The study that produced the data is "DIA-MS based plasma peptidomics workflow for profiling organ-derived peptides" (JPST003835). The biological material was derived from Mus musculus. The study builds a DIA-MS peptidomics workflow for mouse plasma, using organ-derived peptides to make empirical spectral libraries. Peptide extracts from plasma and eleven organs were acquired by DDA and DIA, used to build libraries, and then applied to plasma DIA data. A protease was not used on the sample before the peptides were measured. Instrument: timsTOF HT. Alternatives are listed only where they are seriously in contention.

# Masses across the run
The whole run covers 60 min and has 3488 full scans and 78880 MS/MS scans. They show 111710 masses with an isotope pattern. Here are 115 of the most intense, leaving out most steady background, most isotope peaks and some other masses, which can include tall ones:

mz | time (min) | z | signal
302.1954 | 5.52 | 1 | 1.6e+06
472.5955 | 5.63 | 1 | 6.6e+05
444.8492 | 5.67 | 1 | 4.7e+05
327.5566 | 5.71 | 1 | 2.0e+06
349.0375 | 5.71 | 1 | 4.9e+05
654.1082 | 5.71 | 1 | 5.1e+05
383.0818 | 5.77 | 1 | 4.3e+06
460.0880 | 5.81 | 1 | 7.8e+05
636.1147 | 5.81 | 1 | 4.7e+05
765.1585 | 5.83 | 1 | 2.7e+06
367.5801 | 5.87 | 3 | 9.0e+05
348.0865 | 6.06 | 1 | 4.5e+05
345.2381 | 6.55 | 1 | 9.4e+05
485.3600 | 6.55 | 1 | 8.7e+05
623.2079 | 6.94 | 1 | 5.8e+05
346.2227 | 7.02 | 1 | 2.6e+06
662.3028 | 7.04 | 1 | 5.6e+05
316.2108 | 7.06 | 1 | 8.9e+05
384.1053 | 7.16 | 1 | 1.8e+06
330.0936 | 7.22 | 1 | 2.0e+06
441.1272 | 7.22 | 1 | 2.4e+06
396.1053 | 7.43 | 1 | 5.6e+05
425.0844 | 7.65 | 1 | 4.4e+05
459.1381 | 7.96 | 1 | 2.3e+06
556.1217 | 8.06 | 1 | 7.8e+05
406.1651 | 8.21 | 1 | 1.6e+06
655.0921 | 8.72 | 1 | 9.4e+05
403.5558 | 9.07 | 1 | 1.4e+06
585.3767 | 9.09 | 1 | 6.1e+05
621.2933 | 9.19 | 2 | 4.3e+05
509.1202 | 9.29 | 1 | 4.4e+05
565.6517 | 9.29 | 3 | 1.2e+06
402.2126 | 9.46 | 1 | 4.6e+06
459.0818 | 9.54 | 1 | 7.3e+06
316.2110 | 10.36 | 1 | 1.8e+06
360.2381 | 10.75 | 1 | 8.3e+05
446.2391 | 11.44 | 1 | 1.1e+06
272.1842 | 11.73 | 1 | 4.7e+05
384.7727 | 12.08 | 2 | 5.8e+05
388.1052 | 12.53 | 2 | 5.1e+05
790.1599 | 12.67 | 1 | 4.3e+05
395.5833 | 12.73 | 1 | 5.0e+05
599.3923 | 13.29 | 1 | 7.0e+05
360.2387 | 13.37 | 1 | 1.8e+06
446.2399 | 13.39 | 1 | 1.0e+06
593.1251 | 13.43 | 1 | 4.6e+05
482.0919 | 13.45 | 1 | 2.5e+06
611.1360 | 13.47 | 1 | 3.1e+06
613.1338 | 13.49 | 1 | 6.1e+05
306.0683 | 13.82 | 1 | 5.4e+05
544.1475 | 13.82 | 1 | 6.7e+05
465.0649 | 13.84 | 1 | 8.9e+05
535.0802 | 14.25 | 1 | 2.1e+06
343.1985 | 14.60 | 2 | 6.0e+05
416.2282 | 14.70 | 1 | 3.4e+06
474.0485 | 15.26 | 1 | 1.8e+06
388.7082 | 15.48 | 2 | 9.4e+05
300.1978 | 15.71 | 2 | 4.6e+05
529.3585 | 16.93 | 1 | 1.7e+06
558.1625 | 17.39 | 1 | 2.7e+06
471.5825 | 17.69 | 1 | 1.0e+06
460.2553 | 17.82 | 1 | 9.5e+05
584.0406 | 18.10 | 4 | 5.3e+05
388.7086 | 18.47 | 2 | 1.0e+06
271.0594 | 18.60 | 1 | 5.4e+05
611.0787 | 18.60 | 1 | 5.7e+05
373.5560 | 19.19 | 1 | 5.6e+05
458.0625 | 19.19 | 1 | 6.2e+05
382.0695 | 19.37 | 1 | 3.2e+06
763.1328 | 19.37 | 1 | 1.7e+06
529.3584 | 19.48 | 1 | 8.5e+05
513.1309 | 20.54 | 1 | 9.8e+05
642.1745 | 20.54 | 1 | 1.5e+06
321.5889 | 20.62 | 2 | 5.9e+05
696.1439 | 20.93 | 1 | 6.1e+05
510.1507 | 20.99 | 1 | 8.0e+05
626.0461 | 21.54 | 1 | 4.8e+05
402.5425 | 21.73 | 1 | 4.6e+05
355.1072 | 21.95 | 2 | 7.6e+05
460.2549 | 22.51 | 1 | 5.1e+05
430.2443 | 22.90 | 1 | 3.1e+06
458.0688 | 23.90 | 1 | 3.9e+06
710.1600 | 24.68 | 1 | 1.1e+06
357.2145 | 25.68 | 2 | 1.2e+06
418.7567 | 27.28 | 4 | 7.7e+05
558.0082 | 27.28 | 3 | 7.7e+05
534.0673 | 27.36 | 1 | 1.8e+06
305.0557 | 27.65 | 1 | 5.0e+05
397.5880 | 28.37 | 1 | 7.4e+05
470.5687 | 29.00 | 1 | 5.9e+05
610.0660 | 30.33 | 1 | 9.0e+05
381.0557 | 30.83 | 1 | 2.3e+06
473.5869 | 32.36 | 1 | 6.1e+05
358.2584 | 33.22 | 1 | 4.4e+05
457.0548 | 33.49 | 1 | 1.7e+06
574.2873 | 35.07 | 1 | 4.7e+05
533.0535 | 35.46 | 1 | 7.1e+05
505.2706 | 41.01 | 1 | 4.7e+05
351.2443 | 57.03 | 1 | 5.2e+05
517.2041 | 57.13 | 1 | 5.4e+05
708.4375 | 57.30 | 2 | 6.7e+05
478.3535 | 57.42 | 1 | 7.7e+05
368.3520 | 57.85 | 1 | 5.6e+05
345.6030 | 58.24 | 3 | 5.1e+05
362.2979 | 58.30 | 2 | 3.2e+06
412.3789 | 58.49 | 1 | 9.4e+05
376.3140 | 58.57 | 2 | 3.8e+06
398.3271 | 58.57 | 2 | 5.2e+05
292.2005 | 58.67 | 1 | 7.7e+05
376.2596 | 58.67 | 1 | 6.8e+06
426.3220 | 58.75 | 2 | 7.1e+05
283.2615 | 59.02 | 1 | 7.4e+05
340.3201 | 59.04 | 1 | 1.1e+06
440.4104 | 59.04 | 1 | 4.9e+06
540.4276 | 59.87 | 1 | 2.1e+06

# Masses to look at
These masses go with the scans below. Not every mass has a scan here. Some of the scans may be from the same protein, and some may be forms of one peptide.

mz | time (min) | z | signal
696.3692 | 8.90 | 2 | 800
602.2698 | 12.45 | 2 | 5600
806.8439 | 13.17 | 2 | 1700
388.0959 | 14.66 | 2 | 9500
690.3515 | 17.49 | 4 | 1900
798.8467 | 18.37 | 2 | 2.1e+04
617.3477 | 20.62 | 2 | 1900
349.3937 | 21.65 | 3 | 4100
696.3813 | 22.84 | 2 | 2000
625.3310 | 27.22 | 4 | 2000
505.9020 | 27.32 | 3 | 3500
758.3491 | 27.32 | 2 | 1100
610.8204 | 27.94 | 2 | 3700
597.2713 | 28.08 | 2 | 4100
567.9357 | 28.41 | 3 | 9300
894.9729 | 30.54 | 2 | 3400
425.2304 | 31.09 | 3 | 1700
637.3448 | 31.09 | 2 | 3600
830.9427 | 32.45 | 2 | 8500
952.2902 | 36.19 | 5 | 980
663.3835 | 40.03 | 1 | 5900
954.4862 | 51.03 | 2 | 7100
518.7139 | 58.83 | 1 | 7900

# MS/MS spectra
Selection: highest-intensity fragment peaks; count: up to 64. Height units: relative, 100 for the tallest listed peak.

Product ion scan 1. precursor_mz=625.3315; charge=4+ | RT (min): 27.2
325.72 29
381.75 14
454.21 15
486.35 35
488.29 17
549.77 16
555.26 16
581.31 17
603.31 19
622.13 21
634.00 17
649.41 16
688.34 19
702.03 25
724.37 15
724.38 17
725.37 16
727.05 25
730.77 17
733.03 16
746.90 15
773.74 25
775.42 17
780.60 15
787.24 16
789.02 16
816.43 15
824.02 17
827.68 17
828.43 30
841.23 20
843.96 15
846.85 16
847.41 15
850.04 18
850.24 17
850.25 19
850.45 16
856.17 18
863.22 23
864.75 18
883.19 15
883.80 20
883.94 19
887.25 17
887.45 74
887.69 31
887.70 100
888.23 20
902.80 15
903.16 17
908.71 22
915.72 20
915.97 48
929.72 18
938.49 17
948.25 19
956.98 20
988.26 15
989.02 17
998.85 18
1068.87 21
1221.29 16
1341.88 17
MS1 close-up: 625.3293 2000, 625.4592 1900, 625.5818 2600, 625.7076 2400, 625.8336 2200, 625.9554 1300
Peak assignments: [(775.42, "y6"), (938.49, "y7"), (887.45, "y15^2"), (915.97, "y16^2"), (725.37, "b7")]
Plausible peptides:
  DQPLLTGHSSNKKPGYTM[Oxidation]VPRR	55%
  DQPLLTGHSSNKKP[Oxidation]GYTMVPRR	5%

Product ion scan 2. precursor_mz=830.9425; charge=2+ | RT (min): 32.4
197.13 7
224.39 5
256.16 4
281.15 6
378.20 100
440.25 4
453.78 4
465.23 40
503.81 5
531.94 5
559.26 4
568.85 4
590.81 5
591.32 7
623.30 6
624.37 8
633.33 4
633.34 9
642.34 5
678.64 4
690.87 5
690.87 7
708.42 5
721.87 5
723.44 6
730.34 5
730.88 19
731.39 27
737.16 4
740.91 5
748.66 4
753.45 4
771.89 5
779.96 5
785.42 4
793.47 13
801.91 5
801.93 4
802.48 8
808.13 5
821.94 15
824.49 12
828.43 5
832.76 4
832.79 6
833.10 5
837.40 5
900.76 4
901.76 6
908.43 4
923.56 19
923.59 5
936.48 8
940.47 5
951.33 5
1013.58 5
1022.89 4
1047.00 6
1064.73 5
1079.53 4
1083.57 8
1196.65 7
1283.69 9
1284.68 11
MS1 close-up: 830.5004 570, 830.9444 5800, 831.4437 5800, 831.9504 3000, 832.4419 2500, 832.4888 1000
Peak assignments: [(281.15, "y2"), (378.20, "y3"), (465.23, "y4"), (623.30, "y6"), (837.40, "y8"), (908.43, "y9"), (730.88, "y14^2"), (753.45, "b7"), (824.49, "b8"), (923.56, "b9"), (1196.65, "b12"), (1283.69, "b13"), (642.34, "b13^2"), (690.87, "b14^2"), (721.87, "y14-H2O^2"), (453.78, "b9-NH3^2"), (633.34, "b13-H2O^2"), (731.39, "b15-H2O^2"), (821.94, "prec-H2O^2"), (624.37, "internal PVKDLA"), (1284.68, "b13 iso1")]
Plausible peptides:
  SLPVKDLAVDSASPVY	99%

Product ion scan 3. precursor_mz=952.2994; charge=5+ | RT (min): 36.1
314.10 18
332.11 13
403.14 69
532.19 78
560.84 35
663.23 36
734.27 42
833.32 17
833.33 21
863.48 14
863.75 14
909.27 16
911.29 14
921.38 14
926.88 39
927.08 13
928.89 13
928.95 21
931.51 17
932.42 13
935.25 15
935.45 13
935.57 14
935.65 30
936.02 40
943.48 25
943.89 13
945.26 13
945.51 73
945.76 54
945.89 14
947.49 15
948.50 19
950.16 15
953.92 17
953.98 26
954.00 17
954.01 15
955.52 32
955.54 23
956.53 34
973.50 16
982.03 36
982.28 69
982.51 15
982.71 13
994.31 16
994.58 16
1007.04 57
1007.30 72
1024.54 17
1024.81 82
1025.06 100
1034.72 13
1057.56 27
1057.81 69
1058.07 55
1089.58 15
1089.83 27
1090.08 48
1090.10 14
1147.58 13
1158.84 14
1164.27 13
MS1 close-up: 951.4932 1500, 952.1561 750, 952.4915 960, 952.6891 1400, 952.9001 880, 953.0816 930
Peak assignments: none made
Plausible peptides: no confident match

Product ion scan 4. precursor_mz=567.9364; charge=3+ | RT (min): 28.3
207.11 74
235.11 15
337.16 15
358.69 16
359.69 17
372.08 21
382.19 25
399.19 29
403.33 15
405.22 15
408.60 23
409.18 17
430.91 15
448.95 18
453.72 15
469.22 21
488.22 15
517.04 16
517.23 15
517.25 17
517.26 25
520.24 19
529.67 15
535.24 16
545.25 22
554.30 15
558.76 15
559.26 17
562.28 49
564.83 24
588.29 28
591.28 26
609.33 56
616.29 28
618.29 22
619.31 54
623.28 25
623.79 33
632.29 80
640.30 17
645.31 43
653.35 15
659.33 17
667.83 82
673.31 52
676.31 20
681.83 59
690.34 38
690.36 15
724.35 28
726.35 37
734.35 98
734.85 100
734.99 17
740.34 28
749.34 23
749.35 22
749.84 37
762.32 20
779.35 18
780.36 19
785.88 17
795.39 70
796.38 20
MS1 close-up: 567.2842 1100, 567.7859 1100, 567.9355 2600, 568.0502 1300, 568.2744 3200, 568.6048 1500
Peak assignments: [(609.33, "y5"), (724.35, "y6"), (795.39, "y7"), (734.35, "y12^2"), (469.22, "b4"), (235.11, "b4^2"), (616.29, "b5"), (779.35, "b6"), (749.34, "b12^2"), (453.72, "y8-NH3^2"), (535.24, "y9-NH3^2"), (740.34, "b12-H2O^2"), (207.11, "a2"), (588.29, "a5"), (382.19, "internal FPH"), (405.22, "internal EKF"), (520.24, "internal DEKF"), (545.25, "internal PHFY"), (673.31, "internal PHFYQ"), (734.85, "y12^2 iso1"), (749.84, "b12^2 iso1")]
Plausible peptides:
  SFPHFYQADEKFVS	99%

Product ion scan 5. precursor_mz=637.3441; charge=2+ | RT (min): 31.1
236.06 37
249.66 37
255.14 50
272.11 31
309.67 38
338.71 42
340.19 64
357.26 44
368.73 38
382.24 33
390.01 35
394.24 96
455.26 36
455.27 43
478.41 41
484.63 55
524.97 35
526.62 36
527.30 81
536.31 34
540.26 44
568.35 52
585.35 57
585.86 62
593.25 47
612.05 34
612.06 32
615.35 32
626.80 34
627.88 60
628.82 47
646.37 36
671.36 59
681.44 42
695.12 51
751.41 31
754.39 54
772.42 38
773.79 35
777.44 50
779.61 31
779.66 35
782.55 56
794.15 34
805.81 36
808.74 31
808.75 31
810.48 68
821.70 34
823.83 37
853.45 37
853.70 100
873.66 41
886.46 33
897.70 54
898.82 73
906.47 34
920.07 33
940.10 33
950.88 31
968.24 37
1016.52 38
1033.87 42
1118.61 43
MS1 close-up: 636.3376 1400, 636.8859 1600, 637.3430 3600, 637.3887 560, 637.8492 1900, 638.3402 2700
Peak assignments: [(255.14, "y2"), (455.26, "y4"), (568.35, "y5"), (681.44, "y6"), (810.48, "y7"), (527.30, "y9^2"), (593.25, "b5"), (906.47, "b8"), (1118.61, "b10"), (628.82, "prec-NH3^2")]
Plausible peptides:
  GYKDEILSLVH	99%

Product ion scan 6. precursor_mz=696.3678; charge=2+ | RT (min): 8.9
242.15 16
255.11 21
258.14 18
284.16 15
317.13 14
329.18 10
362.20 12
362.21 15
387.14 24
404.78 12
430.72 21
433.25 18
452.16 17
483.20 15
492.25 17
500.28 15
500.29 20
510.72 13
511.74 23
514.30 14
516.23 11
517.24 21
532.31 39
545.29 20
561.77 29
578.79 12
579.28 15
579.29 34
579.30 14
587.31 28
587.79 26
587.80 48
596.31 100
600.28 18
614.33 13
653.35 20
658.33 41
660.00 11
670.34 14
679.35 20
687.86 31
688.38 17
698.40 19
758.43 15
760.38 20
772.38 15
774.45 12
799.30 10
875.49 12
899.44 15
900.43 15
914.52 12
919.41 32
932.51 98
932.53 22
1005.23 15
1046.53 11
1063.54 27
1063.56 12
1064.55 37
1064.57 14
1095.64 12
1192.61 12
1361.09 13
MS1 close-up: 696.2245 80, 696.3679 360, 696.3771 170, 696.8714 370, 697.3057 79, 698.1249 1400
Peak assignments: [(362.20, "y3"), (532.31, "y5"), (774.45, "y7"), (875.49, "y8"), (932.51, "y9"), (1063.56, "y10"), (596.31, "y11^2"), (329.18, "b3"), (517.24, "b5"), (430.72, "b8^2"), (258.14, "y2-NH3"), (514.30, "y5-H2O"), (914.52, "y9-H2O"), (1046.53, "y10-NH3"), (587.31, "y11-H2O^2"), (587.80, "y11-NH3^2"), (600.28, "b6-H2O"), (687.86, "prec-NH3^2"), (317.13, "internal QMG")]
Plausible peptides:
  SLQMGTNKVASQK	99%

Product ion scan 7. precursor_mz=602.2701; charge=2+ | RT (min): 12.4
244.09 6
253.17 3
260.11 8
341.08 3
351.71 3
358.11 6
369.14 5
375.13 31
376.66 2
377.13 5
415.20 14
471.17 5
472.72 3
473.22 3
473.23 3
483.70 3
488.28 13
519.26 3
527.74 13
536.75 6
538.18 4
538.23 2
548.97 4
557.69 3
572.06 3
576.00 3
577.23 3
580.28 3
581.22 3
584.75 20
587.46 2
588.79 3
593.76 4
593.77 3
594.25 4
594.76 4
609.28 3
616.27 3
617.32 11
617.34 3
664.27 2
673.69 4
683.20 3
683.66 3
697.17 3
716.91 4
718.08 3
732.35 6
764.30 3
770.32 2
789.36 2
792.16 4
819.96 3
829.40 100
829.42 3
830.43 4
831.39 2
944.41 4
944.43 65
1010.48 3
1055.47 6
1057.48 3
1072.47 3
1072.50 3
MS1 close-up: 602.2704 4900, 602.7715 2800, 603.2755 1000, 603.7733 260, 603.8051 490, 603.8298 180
Peak assignments: [(488.28, "y4"), (617.32, "y5"), (732.35, "y6"), (829.40, "y7"), (415.20, "y7^2"), (944.43, "y8"), (472.72, "y8^2"), (1072.50, "y9"), (536.75, "y9^2"), (260.11, "b2"), (375.13, "b3"), (1055.47, "y9-NH3"), (527.74, "y9-H2O^2"), (358.11, "b3-NH3"), (593.76, "prec-NH3^2"), (244.09, "internal QD"), (471.17, "internal PDEE"), (473.22, "y8^2 iso1")]
Plausible peptides:
  MQDPDEEALR	99%

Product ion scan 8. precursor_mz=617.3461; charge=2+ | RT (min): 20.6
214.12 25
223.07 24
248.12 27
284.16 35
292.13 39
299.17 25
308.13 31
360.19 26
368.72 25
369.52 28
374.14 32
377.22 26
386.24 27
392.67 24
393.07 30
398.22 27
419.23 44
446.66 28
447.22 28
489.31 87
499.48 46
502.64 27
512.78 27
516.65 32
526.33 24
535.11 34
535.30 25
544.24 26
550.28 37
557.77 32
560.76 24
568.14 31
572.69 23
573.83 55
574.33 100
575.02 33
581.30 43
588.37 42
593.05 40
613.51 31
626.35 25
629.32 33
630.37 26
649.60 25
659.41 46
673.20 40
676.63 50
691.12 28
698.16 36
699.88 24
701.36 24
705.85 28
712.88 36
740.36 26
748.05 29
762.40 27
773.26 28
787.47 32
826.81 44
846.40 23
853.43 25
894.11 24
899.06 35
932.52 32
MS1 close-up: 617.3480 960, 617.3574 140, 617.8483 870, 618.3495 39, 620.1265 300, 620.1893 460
Peak assignments: [(489.31, "y4"), (588.37, "y5"), (659.41, "y6"), (787.47, "y7"), (573.83, "y10^2"), (284.16, "b3"), (447.22, "b4"), (932.52, "y8-H2O"), (535.30, "b10-H2O^2"), (419.23, "a4")]
Plausible peptides:
  SPVYQAVIKTQ	99%

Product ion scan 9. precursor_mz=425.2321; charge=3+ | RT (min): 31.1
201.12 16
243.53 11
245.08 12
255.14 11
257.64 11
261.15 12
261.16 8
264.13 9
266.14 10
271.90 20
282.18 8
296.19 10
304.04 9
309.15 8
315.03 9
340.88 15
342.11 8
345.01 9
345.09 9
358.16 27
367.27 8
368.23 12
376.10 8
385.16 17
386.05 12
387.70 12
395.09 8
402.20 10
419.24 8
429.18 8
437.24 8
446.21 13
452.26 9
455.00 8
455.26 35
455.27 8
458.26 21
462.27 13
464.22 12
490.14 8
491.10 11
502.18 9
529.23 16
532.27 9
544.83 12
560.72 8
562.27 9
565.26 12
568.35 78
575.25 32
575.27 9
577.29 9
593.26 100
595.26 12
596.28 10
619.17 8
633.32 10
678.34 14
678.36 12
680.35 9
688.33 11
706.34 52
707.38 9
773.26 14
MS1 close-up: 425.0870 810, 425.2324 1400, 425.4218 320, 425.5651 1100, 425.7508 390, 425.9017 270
The same neutral mass as scan 5, at another charge and at about the same time. Shared peaks include that scan's b5, y2, y4 and y5.
Peak assignments: [(255.14, "y2"), (368.23, "y3"), (455.26, "y4"), (568.35, "y5"), (464.22, "b4"), (593.26, "b5"), (706.34, "b6"), (446.21, "b4-H2O"), (575.25, "b5-H2O"), (688.33, "b6-H2O"), (565.26, "a5"), (678.34, "a6"), (358.16, "internal DEI")]
Plausible peptides:
  GYKDEILSLVH	99%

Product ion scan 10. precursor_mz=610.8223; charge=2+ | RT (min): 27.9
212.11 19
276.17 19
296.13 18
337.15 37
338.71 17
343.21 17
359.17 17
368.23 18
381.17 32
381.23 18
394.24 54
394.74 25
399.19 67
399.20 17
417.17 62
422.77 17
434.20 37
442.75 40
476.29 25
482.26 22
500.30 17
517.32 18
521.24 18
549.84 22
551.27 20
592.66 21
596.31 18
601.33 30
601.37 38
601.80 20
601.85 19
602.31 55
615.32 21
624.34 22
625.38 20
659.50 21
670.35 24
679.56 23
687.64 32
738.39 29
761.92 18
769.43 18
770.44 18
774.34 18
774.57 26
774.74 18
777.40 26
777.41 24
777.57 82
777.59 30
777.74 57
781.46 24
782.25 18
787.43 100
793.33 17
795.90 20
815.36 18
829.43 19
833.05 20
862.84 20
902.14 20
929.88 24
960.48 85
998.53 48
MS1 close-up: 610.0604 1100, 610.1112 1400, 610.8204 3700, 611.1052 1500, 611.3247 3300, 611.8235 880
Peak assignments: [(337.15, "y3"), (434.20, "y4"), (521.24, "y5"), (960.48, "y9"), (601.33, "b5"), (787.43, "b7"), (442.75, "b8^2"), (998.53, "b9"), (417.17, "y4-NH3"), (815.36, "y8-NH3"), (769.43, "b7-H2O"), (601.80, "prec-H2O^2"), (602.31, "prec-NH3^2"), (359.17, "internal PNF"), (399.19, "internal PDVS")]
Plausible peptides:
  IFKPDVSPNFG	99%

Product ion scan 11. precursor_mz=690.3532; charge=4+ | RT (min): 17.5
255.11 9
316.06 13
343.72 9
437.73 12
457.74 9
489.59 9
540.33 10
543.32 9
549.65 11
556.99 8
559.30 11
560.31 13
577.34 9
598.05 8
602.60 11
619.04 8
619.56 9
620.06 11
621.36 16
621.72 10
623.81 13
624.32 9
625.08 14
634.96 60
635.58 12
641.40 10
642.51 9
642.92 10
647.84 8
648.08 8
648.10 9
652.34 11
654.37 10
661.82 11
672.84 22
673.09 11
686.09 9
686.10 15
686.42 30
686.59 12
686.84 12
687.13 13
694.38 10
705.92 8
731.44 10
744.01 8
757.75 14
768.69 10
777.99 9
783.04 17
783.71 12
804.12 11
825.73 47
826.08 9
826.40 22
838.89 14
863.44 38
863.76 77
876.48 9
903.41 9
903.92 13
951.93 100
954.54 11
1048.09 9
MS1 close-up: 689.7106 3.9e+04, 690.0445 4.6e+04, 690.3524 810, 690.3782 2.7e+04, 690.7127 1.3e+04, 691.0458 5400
Peak assignments: [(559.30, "y9^2"), (623.81, "y10^2"), (838.89, "y14^2"), (903.41, "y15^2"), (602.60, "y15^3"), (951.93, "y16^2"), (634.96, "y16^3"), (783.04, "y20^3"), (825.73, "y21^3"), (619.56, "y21^4"), (863.44, "y22^3"), (641.40, "b6"), (457.74, "y8-NH3^2"), (686.09, "prec-NH3^4"), (903.92, "y15^2 iso1")]
Plausible peptides:
  AVIKTQSKPEDEADEWARRSSNLQ	90%

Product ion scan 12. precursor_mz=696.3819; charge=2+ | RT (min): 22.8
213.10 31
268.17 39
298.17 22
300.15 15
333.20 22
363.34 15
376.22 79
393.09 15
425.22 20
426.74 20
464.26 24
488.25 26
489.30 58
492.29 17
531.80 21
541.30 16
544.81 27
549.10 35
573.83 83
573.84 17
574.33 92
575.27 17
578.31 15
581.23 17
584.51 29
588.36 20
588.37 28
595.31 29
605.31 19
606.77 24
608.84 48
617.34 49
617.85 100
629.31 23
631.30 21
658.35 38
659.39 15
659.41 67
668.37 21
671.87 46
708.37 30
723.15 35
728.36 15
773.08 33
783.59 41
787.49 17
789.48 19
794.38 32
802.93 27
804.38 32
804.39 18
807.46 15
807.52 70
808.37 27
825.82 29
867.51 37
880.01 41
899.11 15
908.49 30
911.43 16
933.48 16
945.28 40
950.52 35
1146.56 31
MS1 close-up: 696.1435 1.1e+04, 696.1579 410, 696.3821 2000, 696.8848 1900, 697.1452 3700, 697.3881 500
Relative to scan 8, the neutral mass is about 158.07 Da heavier. Recurring here: that scan's y4, y5, y6 and y10^2.
Peak assignments: [(376.22, "y3"), (489.30, "y4"), (588.37, "y5"), (659.41, "y6"), (950.52, "y8"), (573.83, "y10^2"), (617.34, "y11^2"), (804.39, "b8"), (608.84, "y11-NH3^2"), (488.25, "internal PVYQ"), (574.33, "y10^2 iso1")]
Plausible peptides:
  SASPVYQAVIKTQ	99%

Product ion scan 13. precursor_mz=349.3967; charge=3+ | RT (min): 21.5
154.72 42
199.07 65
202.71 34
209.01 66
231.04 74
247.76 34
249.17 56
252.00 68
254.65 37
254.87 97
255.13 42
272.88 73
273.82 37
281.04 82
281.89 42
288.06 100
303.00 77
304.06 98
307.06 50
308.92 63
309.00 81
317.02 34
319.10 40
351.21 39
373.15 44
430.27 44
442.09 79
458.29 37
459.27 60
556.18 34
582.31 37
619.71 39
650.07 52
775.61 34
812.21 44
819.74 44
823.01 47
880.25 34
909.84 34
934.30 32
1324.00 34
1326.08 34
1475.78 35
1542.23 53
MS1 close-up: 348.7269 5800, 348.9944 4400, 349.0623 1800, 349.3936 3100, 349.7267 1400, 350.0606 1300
Peak assignments: none made
Plausible peptides: none found

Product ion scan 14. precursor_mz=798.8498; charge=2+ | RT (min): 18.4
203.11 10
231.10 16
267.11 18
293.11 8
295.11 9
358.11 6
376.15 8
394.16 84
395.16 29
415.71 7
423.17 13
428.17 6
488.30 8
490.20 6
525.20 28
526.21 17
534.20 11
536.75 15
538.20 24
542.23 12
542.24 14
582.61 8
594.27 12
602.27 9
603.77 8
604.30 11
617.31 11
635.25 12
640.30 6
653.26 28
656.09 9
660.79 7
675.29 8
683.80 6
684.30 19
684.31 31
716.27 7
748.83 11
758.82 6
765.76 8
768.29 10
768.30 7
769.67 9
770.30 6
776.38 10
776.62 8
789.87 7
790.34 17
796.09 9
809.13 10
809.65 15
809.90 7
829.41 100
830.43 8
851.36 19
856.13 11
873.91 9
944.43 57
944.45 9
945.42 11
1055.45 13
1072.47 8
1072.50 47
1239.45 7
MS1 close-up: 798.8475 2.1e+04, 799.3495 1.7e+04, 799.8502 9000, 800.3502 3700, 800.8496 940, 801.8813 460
Compared with scan 7, the neutral mass is about 393.16 Da heavier. Shared peaks include that scan's y5, y7, y8, y9 and y9^2. Moved by the same mass: that scan's b2 to 653.26 (b5 here), b3 to 768.29 (b6 here).
Peak assignments: [(617.31, "y5"), (829.41, "y7"), (944.43, "y8"), (1072.50, "y9"), (536.75, "y9^2"), (602.27, "y10^2"), (683.80, "y11^2"), (231.10, "b2"), (394.16, "b3"), (525.20, "b4"), (653.26, "b5"), (768.29, "b6"), (1055.45, "y9-NH3"), (675.29, "y11-NH3^2"), (376.15, "b3-H2O"), (635.25, "b5-H2O"), (203.11, "a2"), (790.34, "prec-NH3^2"), (538.20, "internal YMQD")]
Plausible peptides:
  TEYMQDPDEEALR	99%

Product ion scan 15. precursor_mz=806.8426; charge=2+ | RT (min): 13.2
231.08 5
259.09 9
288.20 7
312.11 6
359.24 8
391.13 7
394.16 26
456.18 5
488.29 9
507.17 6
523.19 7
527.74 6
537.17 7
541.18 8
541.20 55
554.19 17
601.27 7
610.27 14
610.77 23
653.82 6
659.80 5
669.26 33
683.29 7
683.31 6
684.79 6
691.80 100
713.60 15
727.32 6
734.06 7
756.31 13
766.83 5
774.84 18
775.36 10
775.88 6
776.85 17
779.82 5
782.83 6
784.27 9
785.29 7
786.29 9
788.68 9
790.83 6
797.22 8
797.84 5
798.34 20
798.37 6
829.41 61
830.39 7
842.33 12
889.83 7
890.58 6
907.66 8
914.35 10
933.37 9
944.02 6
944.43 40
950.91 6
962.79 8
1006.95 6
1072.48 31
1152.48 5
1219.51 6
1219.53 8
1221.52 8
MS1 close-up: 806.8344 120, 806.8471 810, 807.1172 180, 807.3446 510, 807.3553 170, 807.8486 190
Relative to scan 14, this peptide measures about 15.99 Da heavier. Shared peaks include scan 14's b3, y7, y8 and y9. Shifted by that mass, divided by the ion's charge: that scan's b5 to 669.26, b6 to 784.27, y10^2 to 610.27, y11^2 to 691.80.
Peak assignments: [(288.20, "y2"), (359.24, "y3"), (488.29, "y4"), (829.41, "y7"), (944.43, "y8"), (1072.48, "y9"), (1219.53, "y10"), (610.27, "y10^2"), (691.80, "y11^2"), (756.31, "y12^2"), (394.16, "b3"), (541.20, "b4"), (669.26, "b5"), (784.27, "b6"), (527.74, "y9-H2O^2"), (601.27, "y10-H2O^2"), (659.80, "y11-CH4SO^2"), (683.29, "y11-NH3^2"), (523.19, "b4-H2O"), (774.84, "prec-CH4SO^2"), (797.84, "prec-H2O^2"), (798.34, "prec-NH3^2"), (391.13, "internal M[Oxidation]QD"), (554.19, "internal YM[Oxidation]QD")]
Plausible peptides:
  TEYM[Oxidation]QDPDEEALR	99%

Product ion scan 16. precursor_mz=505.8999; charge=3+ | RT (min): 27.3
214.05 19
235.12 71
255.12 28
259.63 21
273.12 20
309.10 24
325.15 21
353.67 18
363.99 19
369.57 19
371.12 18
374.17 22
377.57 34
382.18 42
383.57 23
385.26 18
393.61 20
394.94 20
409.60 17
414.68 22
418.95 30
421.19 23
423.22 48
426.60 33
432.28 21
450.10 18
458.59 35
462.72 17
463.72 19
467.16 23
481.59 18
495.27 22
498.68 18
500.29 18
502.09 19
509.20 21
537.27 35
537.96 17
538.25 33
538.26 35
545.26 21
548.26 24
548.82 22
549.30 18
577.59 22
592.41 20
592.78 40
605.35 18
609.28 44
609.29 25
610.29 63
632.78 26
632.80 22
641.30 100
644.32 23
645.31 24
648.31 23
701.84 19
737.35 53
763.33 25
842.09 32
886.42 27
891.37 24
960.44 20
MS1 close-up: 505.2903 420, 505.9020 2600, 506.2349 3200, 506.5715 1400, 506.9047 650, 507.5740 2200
Compared with scan 4, this peptide measures about 186.11 Da lighter. Recurring here: that scan's b4^2. Moved by the same mass, divided by the ion's charge: that scan's y5 to 423.22 (y3 here), y6 to 538.25 (y4 here), y7 to 609.28 (y5 here), y12^2 to 641.30 (y10^2 here).
Peak assignments: [(423.22, "y3"), (538.25, "y4"), (609.28, "y5"), (737.35, "y6"), (592.78, "y9^2"), (641.30, "y10^2"), (235.12, "b4^2"), (632.78, "y10-NH3^2"), (960.44, "b8-H2O"), (382.18, "internal FPH")]
Plausible peptides:
  SFPHFYQADEKF	99%

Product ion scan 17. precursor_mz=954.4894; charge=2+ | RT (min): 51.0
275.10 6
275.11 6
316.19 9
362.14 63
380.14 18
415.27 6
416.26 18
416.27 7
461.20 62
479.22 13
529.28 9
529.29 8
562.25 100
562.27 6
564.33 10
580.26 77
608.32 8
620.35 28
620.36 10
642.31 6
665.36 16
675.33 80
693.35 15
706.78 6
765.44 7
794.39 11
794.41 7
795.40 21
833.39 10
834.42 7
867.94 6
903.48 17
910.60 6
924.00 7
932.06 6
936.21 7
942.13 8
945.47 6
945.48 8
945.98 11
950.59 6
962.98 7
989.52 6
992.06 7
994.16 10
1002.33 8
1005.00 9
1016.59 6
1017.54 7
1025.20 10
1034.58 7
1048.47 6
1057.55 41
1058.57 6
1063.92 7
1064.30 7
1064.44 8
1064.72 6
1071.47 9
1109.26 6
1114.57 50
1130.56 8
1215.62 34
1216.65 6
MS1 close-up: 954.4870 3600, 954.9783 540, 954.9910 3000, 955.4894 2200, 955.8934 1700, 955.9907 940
Peak assignments: [(416.26, "y3"), (620.35, "y5"), (903.48, "y7"), (1057.55, "y9"), (529.28, "y9^2"), (1114.57, "y10"), (1215.62, "y11"), (608.32, "y11^2"), (380.14, "b3"), (479.22, "b4"), (580.26, "b5"), (693.35, "b6"), (794.39, "b7"), (275.10, "b2-H2O"), (362.14, "b3-H2O"), (461.20, "b4-H2O"), (562.25, "b5-H2O"), (675.33, "b6-H2O"), (833.39, "b8-H2O"), (945.48, "prec-H2O^2"), (945.98, "prec-NH3^2"), (316.19, "internal TLT")]
Plausible peptides:
  [Acetyl]-SYSVTLTGPGPWGFRLQ	99%

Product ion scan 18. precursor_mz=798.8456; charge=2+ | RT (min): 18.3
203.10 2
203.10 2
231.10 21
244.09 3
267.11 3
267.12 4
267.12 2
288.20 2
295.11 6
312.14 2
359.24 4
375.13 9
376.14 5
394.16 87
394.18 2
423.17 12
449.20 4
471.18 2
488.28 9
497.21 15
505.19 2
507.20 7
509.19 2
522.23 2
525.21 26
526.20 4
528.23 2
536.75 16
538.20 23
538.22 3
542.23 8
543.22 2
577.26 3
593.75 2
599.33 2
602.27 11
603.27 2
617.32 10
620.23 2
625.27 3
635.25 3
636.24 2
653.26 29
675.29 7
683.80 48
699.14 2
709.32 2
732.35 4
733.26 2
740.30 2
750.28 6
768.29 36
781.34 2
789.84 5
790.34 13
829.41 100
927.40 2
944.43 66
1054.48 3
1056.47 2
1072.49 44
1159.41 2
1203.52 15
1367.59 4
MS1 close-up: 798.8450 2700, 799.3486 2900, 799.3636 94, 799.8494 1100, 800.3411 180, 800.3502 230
The same precursor as scan 14 and at about the same time. The peaks in common include that scan's b6, y5, y7, y8, y9, y9^2, y10^2 and y11^2.
Peak assignments: [(288.20, "y2"), (359.24, "y3"), (488.28, "y4"), (617.32, "y5"), (732.35, "y6"), (829.41, "y7"), (944.43, "y8"), (1072.49, "y9"), (536.75, "y9^2"), (1203.52, "y10"), (602.27, "y10^2"), (683.80, "y11^2"), (231.10, "b2"), (394.16, "b3"), (525.21, "b4"), (653.26, "b5"), (768.29, "b6"), (927.40, "y8-NH3"), (1054.48, "y9-H2O"), (528.23, "y9-NH3^2"), (593.75, "y10-NH3^2"), (675.29, "y11-NH3^2"), (507.20, "b4-H2O"), (635.25, "b5-H2O"), (636.24, "b5-NH3"), (750.28, "b6-H2O"), (203.10, "a2"), (497.21, "a4"), (625.27, "a5"), (740.30, "a6"), (789.84, "prec-H2O^2"), (790.34, "prec-NH3^2"), (244.09, "internal QD"), (267.12, "internal YM-CO"), (295.11, "internal YM"), (375.13, "internal MQD"), (423.17, "internal YMQ"), (538.20, "internal YMQD")]
Plausible peptides:
  TEYMQDPDEEALR	99%

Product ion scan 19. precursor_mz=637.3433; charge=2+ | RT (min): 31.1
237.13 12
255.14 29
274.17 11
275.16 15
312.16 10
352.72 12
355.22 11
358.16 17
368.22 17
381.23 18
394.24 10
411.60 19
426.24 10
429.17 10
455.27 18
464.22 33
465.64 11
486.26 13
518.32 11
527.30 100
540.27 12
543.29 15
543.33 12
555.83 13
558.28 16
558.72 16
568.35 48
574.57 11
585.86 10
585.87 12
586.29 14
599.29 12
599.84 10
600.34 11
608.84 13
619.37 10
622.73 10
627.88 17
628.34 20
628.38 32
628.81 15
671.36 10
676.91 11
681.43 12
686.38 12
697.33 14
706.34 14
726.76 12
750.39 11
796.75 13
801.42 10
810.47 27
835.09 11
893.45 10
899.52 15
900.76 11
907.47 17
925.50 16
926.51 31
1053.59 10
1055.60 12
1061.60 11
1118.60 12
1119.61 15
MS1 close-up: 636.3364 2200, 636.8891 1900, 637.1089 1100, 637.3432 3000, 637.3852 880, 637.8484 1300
The same precursor as scan 5 and at about the same time. The peaks in common include that scan's b10, y2, y4, y5, y6, y7 and y9^2.
Peak assignments: [(255.14, "y2"), (368.22, "y3"), (455.27, "y4"), (568.35, "y5"), (681.43, "y6"), (810.47, "y7"), (925.50, "y8"), (1053.59, "y9"), (527.30, "y9^2"), (608.84, "y10^2"), (464.22, "b4"), (706.34, "b6"), (1118.60, "b10"), (237.13, "y2-H2O"), (907.47, "y8-H2O"), (801.42, "b7-H2O"), (628.34, "prec-H2O^2"), (486.26, "internal KDEI"), (1119.61, "b10 iso1")]
Plausible peptides:
  GYKDEILSLVH	99%

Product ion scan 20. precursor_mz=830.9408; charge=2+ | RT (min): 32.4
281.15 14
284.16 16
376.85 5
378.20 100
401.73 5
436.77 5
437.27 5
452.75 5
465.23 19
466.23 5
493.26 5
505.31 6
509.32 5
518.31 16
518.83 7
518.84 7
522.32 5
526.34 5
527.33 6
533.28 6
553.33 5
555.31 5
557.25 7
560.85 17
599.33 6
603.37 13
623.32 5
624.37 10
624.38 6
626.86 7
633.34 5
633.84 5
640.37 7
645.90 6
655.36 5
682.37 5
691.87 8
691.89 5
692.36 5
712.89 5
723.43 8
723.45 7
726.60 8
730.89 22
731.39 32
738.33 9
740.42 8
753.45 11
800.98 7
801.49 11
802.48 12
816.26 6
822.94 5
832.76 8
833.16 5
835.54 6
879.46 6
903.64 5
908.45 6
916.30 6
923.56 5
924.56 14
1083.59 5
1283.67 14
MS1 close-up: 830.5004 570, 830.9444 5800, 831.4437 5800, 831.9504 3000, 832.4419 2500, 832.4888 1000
Same precursor as scan 2 and at about the same time. Shared peaks include that scan's b7, b9, b13, y2, y3, y4, y9 and y14^2.
Peak assignments: [(281.15, "y2"), (378.20, "y3"), (465.23, "y4"), (738.33, "y7"), (908.45, "y9"), (682.37, "y13^2"), (730.89, "y14^2"), (640.37, "b6"), (753.45, "b7"), (923.56, "b9"), (1283.67, "b13"), (740.42, "b15^2"), (633.34, "b13-H2O^2"), (633.84, "b13-NH3^2"), (731.39, "b15-H2O^2"), (284.16, "internal SPV"), (624.37, "internal PVKDLA")]
Plausible peptides:
  SLPVKDLAVDSASPVY	99%

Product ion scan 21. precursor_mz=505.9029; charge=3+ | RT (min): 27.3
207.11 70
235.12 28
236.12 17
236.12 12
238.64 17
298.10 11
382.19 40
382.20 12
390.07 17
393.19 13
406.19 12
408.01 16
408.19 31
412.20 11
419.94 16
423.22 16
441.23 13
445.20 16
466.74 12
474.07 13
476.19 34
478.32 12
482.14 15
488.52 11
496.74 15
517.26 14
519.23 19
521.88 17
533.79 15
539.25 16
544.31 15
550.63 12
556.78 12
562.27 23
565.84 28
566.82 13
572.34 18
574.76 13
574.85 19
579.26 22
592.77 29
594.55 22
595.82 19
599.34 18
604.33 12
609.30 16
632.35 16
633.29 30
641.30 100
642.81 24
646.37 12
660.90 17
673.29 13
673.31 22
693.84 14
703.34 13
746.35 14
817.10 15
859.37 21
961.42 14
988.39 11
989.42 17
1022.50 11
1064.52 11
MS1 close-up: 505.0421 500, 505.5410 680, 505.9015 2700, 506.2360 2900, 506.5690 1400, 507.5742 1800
The same precursor as scan 16 and at about the same time. Recurring here: scan 16's b4^2, y3, y5, y9^2 and y10^2.
Peak assignments: [(423.22, "y3"), (609.30, "y5"), (592.77, "y9^2"), (641.30, "y10^2"), (235.12, "b4^2"), (406.19, "y3-NH3"), (445.20, "b7-H2O^2"), (961.42, "b8-NH3"), (207.11, "a2"), (382.19, "internal FPH"), (673.31, "internal PHFYQ")]
Plausible peptides:
  SFPHFYQADEKF	90%

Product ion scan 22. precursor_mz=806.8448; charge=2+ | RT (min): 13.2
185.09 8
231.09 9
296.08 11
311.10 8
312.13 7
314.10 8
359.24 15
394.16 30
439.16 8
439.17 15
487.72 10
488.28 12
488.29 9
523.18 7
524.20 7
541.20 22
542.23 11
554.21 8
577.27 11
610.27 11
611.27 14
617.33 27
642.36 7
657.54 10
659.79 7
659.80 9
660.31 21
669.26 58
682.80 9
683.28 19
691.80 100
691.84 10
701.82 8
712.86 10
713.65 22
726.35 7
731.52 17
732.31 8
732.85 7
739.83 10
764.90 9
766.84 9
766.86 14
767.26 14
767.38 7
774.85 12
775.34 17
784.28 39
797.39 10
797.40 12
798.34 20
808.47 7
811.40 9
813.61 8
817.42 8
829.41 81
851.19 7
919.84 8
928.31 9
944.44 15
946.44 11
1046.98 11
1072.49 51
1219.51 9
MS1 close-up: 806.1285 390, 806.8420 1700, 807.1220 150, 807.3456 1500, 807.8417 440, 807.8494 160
The same precursor as scan 15 and at about the same time. Recurring here: that scan's b6, y3, y4, y7, y8, y9, y10^2 and y11^2.
Peak assignments: [(359.24, "y3"), (488.28, "y4"), (617.33, "y5"), (829.41, "y7"), (944.44, "y8"), (1072.49, "y9"), (610.27, "y10^2"), (691.80, "y11^2"), (394.16, "b3"), (541.20, "b4"), (669.26, "b5"), (784.28, "b6"), (811.40, "y7-H2O"), (659.80, "y11-CH4SO^2"), (682.80, "y11-H2O^2"), (683.28, "y11-NH3^2"), (767.26, "b6-NH3"), (774.85, "prec-CH4SO^2"), (439.17, "internal YM[Oxidation]Q")]
Plausible peptides:
  TEYM[Oxidation]QDPDEEALR	99%

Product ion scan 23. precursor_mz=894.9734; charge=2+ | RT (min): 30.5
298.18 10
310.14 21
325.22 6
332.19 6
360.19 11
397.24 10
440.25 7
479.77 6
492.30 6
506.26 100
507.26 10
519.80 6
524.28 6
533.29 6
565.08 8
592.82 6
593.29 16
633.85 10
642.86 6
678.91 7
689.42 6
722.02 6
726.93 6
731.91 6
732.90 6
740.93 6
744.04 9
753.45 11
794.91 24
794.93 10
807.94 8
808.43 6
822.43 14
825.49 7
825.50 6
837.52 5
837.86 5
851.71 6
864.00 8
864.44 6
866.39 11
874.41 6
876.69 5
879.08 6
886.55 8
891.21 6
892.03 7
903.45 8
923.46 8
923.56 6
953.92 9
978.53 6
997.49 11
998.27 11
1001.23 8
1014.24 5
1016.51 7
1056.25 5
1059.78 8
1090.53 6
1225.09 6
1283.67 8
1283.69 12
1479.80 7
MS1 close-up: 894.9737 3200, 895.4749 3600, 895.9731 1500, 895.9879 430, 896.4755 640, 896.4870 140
Against scan 2, this peptide measures about 128.06 Da heavier. The peaks in common include scan 2's b7, b9 and b13. Moved by the same mass, divided by the ion's charge: that scan's y3 to 506.26 (y4 here), y4 to 593.29 (y5 here), y14^2 to 794.91 (y15^2 here).
Peak assignments: [(310.14, "y2"), (506.26, "y4"), (593.29, "y5"), (866.39, "y8"), (794.91, "y15^2"), (298.18, "b3"), (397.24, "b4"), (753.45, "b7"), (923.56, "b9"), (1283.69, "b13"), (1479.80, "b15"), (325.22, "internal PVK"), (360.19, "internal PVY")]
Plausible peptides:
  SLPVKDLAVDSASPVYQ	99%

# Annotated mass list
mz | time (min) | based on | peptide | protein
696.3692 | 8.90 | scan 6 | SLQMGTNKVASQK | Cnn3
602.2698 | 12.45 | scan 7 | MQDPDEEALR | Ldb3
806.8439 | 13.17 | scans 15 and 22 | TEYM[Oxidation]QDPDEEALR | Ldb3
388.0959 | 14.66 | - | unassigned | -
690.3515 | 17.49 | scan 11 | AVIKTQSKPEDEADEWARRSSNLQ | Ldb3
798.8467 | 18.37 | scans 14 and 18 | TEYMQDPDEEALR | Ldb3
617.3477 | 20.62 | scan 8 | SPVYQAVIKTQ | Ldb3
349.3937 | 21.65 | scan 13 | unassigned | -
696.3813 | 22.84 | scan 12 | SASPVYQAVIKTQ | Ldb3
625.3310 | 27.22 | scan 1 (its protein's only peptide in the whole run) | DQPLLTGHSSNKKPGYTM[Oxidation]VPRR (uncertain) | Gab3, if the peptide is right (rests on one peptide)
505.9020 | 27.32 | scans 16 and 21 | SFPHFYQADEKF | Scarb2
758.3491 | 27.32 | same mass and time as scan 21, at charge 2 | SFPHFYQADEKF | Scarb2
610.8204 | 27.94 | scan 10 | IFKPDVSPNFG | Scarb2
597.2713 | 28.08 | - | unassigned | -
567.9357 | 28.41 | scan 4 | SFPHFYQADEKFVS | Scarb2
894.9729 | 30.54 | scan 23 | SLPVKDLAVDSASPVYQ | Ldb3
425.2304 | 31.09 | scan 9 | GYKDEILSLVH | Scarb2
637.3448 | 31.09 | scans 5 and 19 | GYKDEILSLVH | Scarb2
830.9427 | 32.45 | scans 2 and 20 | SLPVKDLAVDSASPVY | Ldb3
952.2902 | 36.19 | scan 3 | unassigned | -
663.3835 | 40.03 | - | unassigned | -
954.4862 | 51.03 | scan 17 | [Acetyl]-SYSVTLTGPGPWGFRLQ | Ldb3
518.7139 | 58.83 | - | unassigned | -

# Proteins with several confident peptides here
- Scans 2, 7, 8, 11, 12, 14, 15, 17, 18, 20, 22 and 23: 8 peptides of LIM domain-binding protein 3 (Ldb3, Q9JKS4). These scans cover residues 2-18, 228-268 and 281-293 of its 723 residues.
- Scans 4, 5, 9, 10, 16, 19 and 21: 4 peptides of Lysosome membrane protein 2 (Scarb2, O35114). These scans cover residues 179-200 and 338-351 of its 478 residues.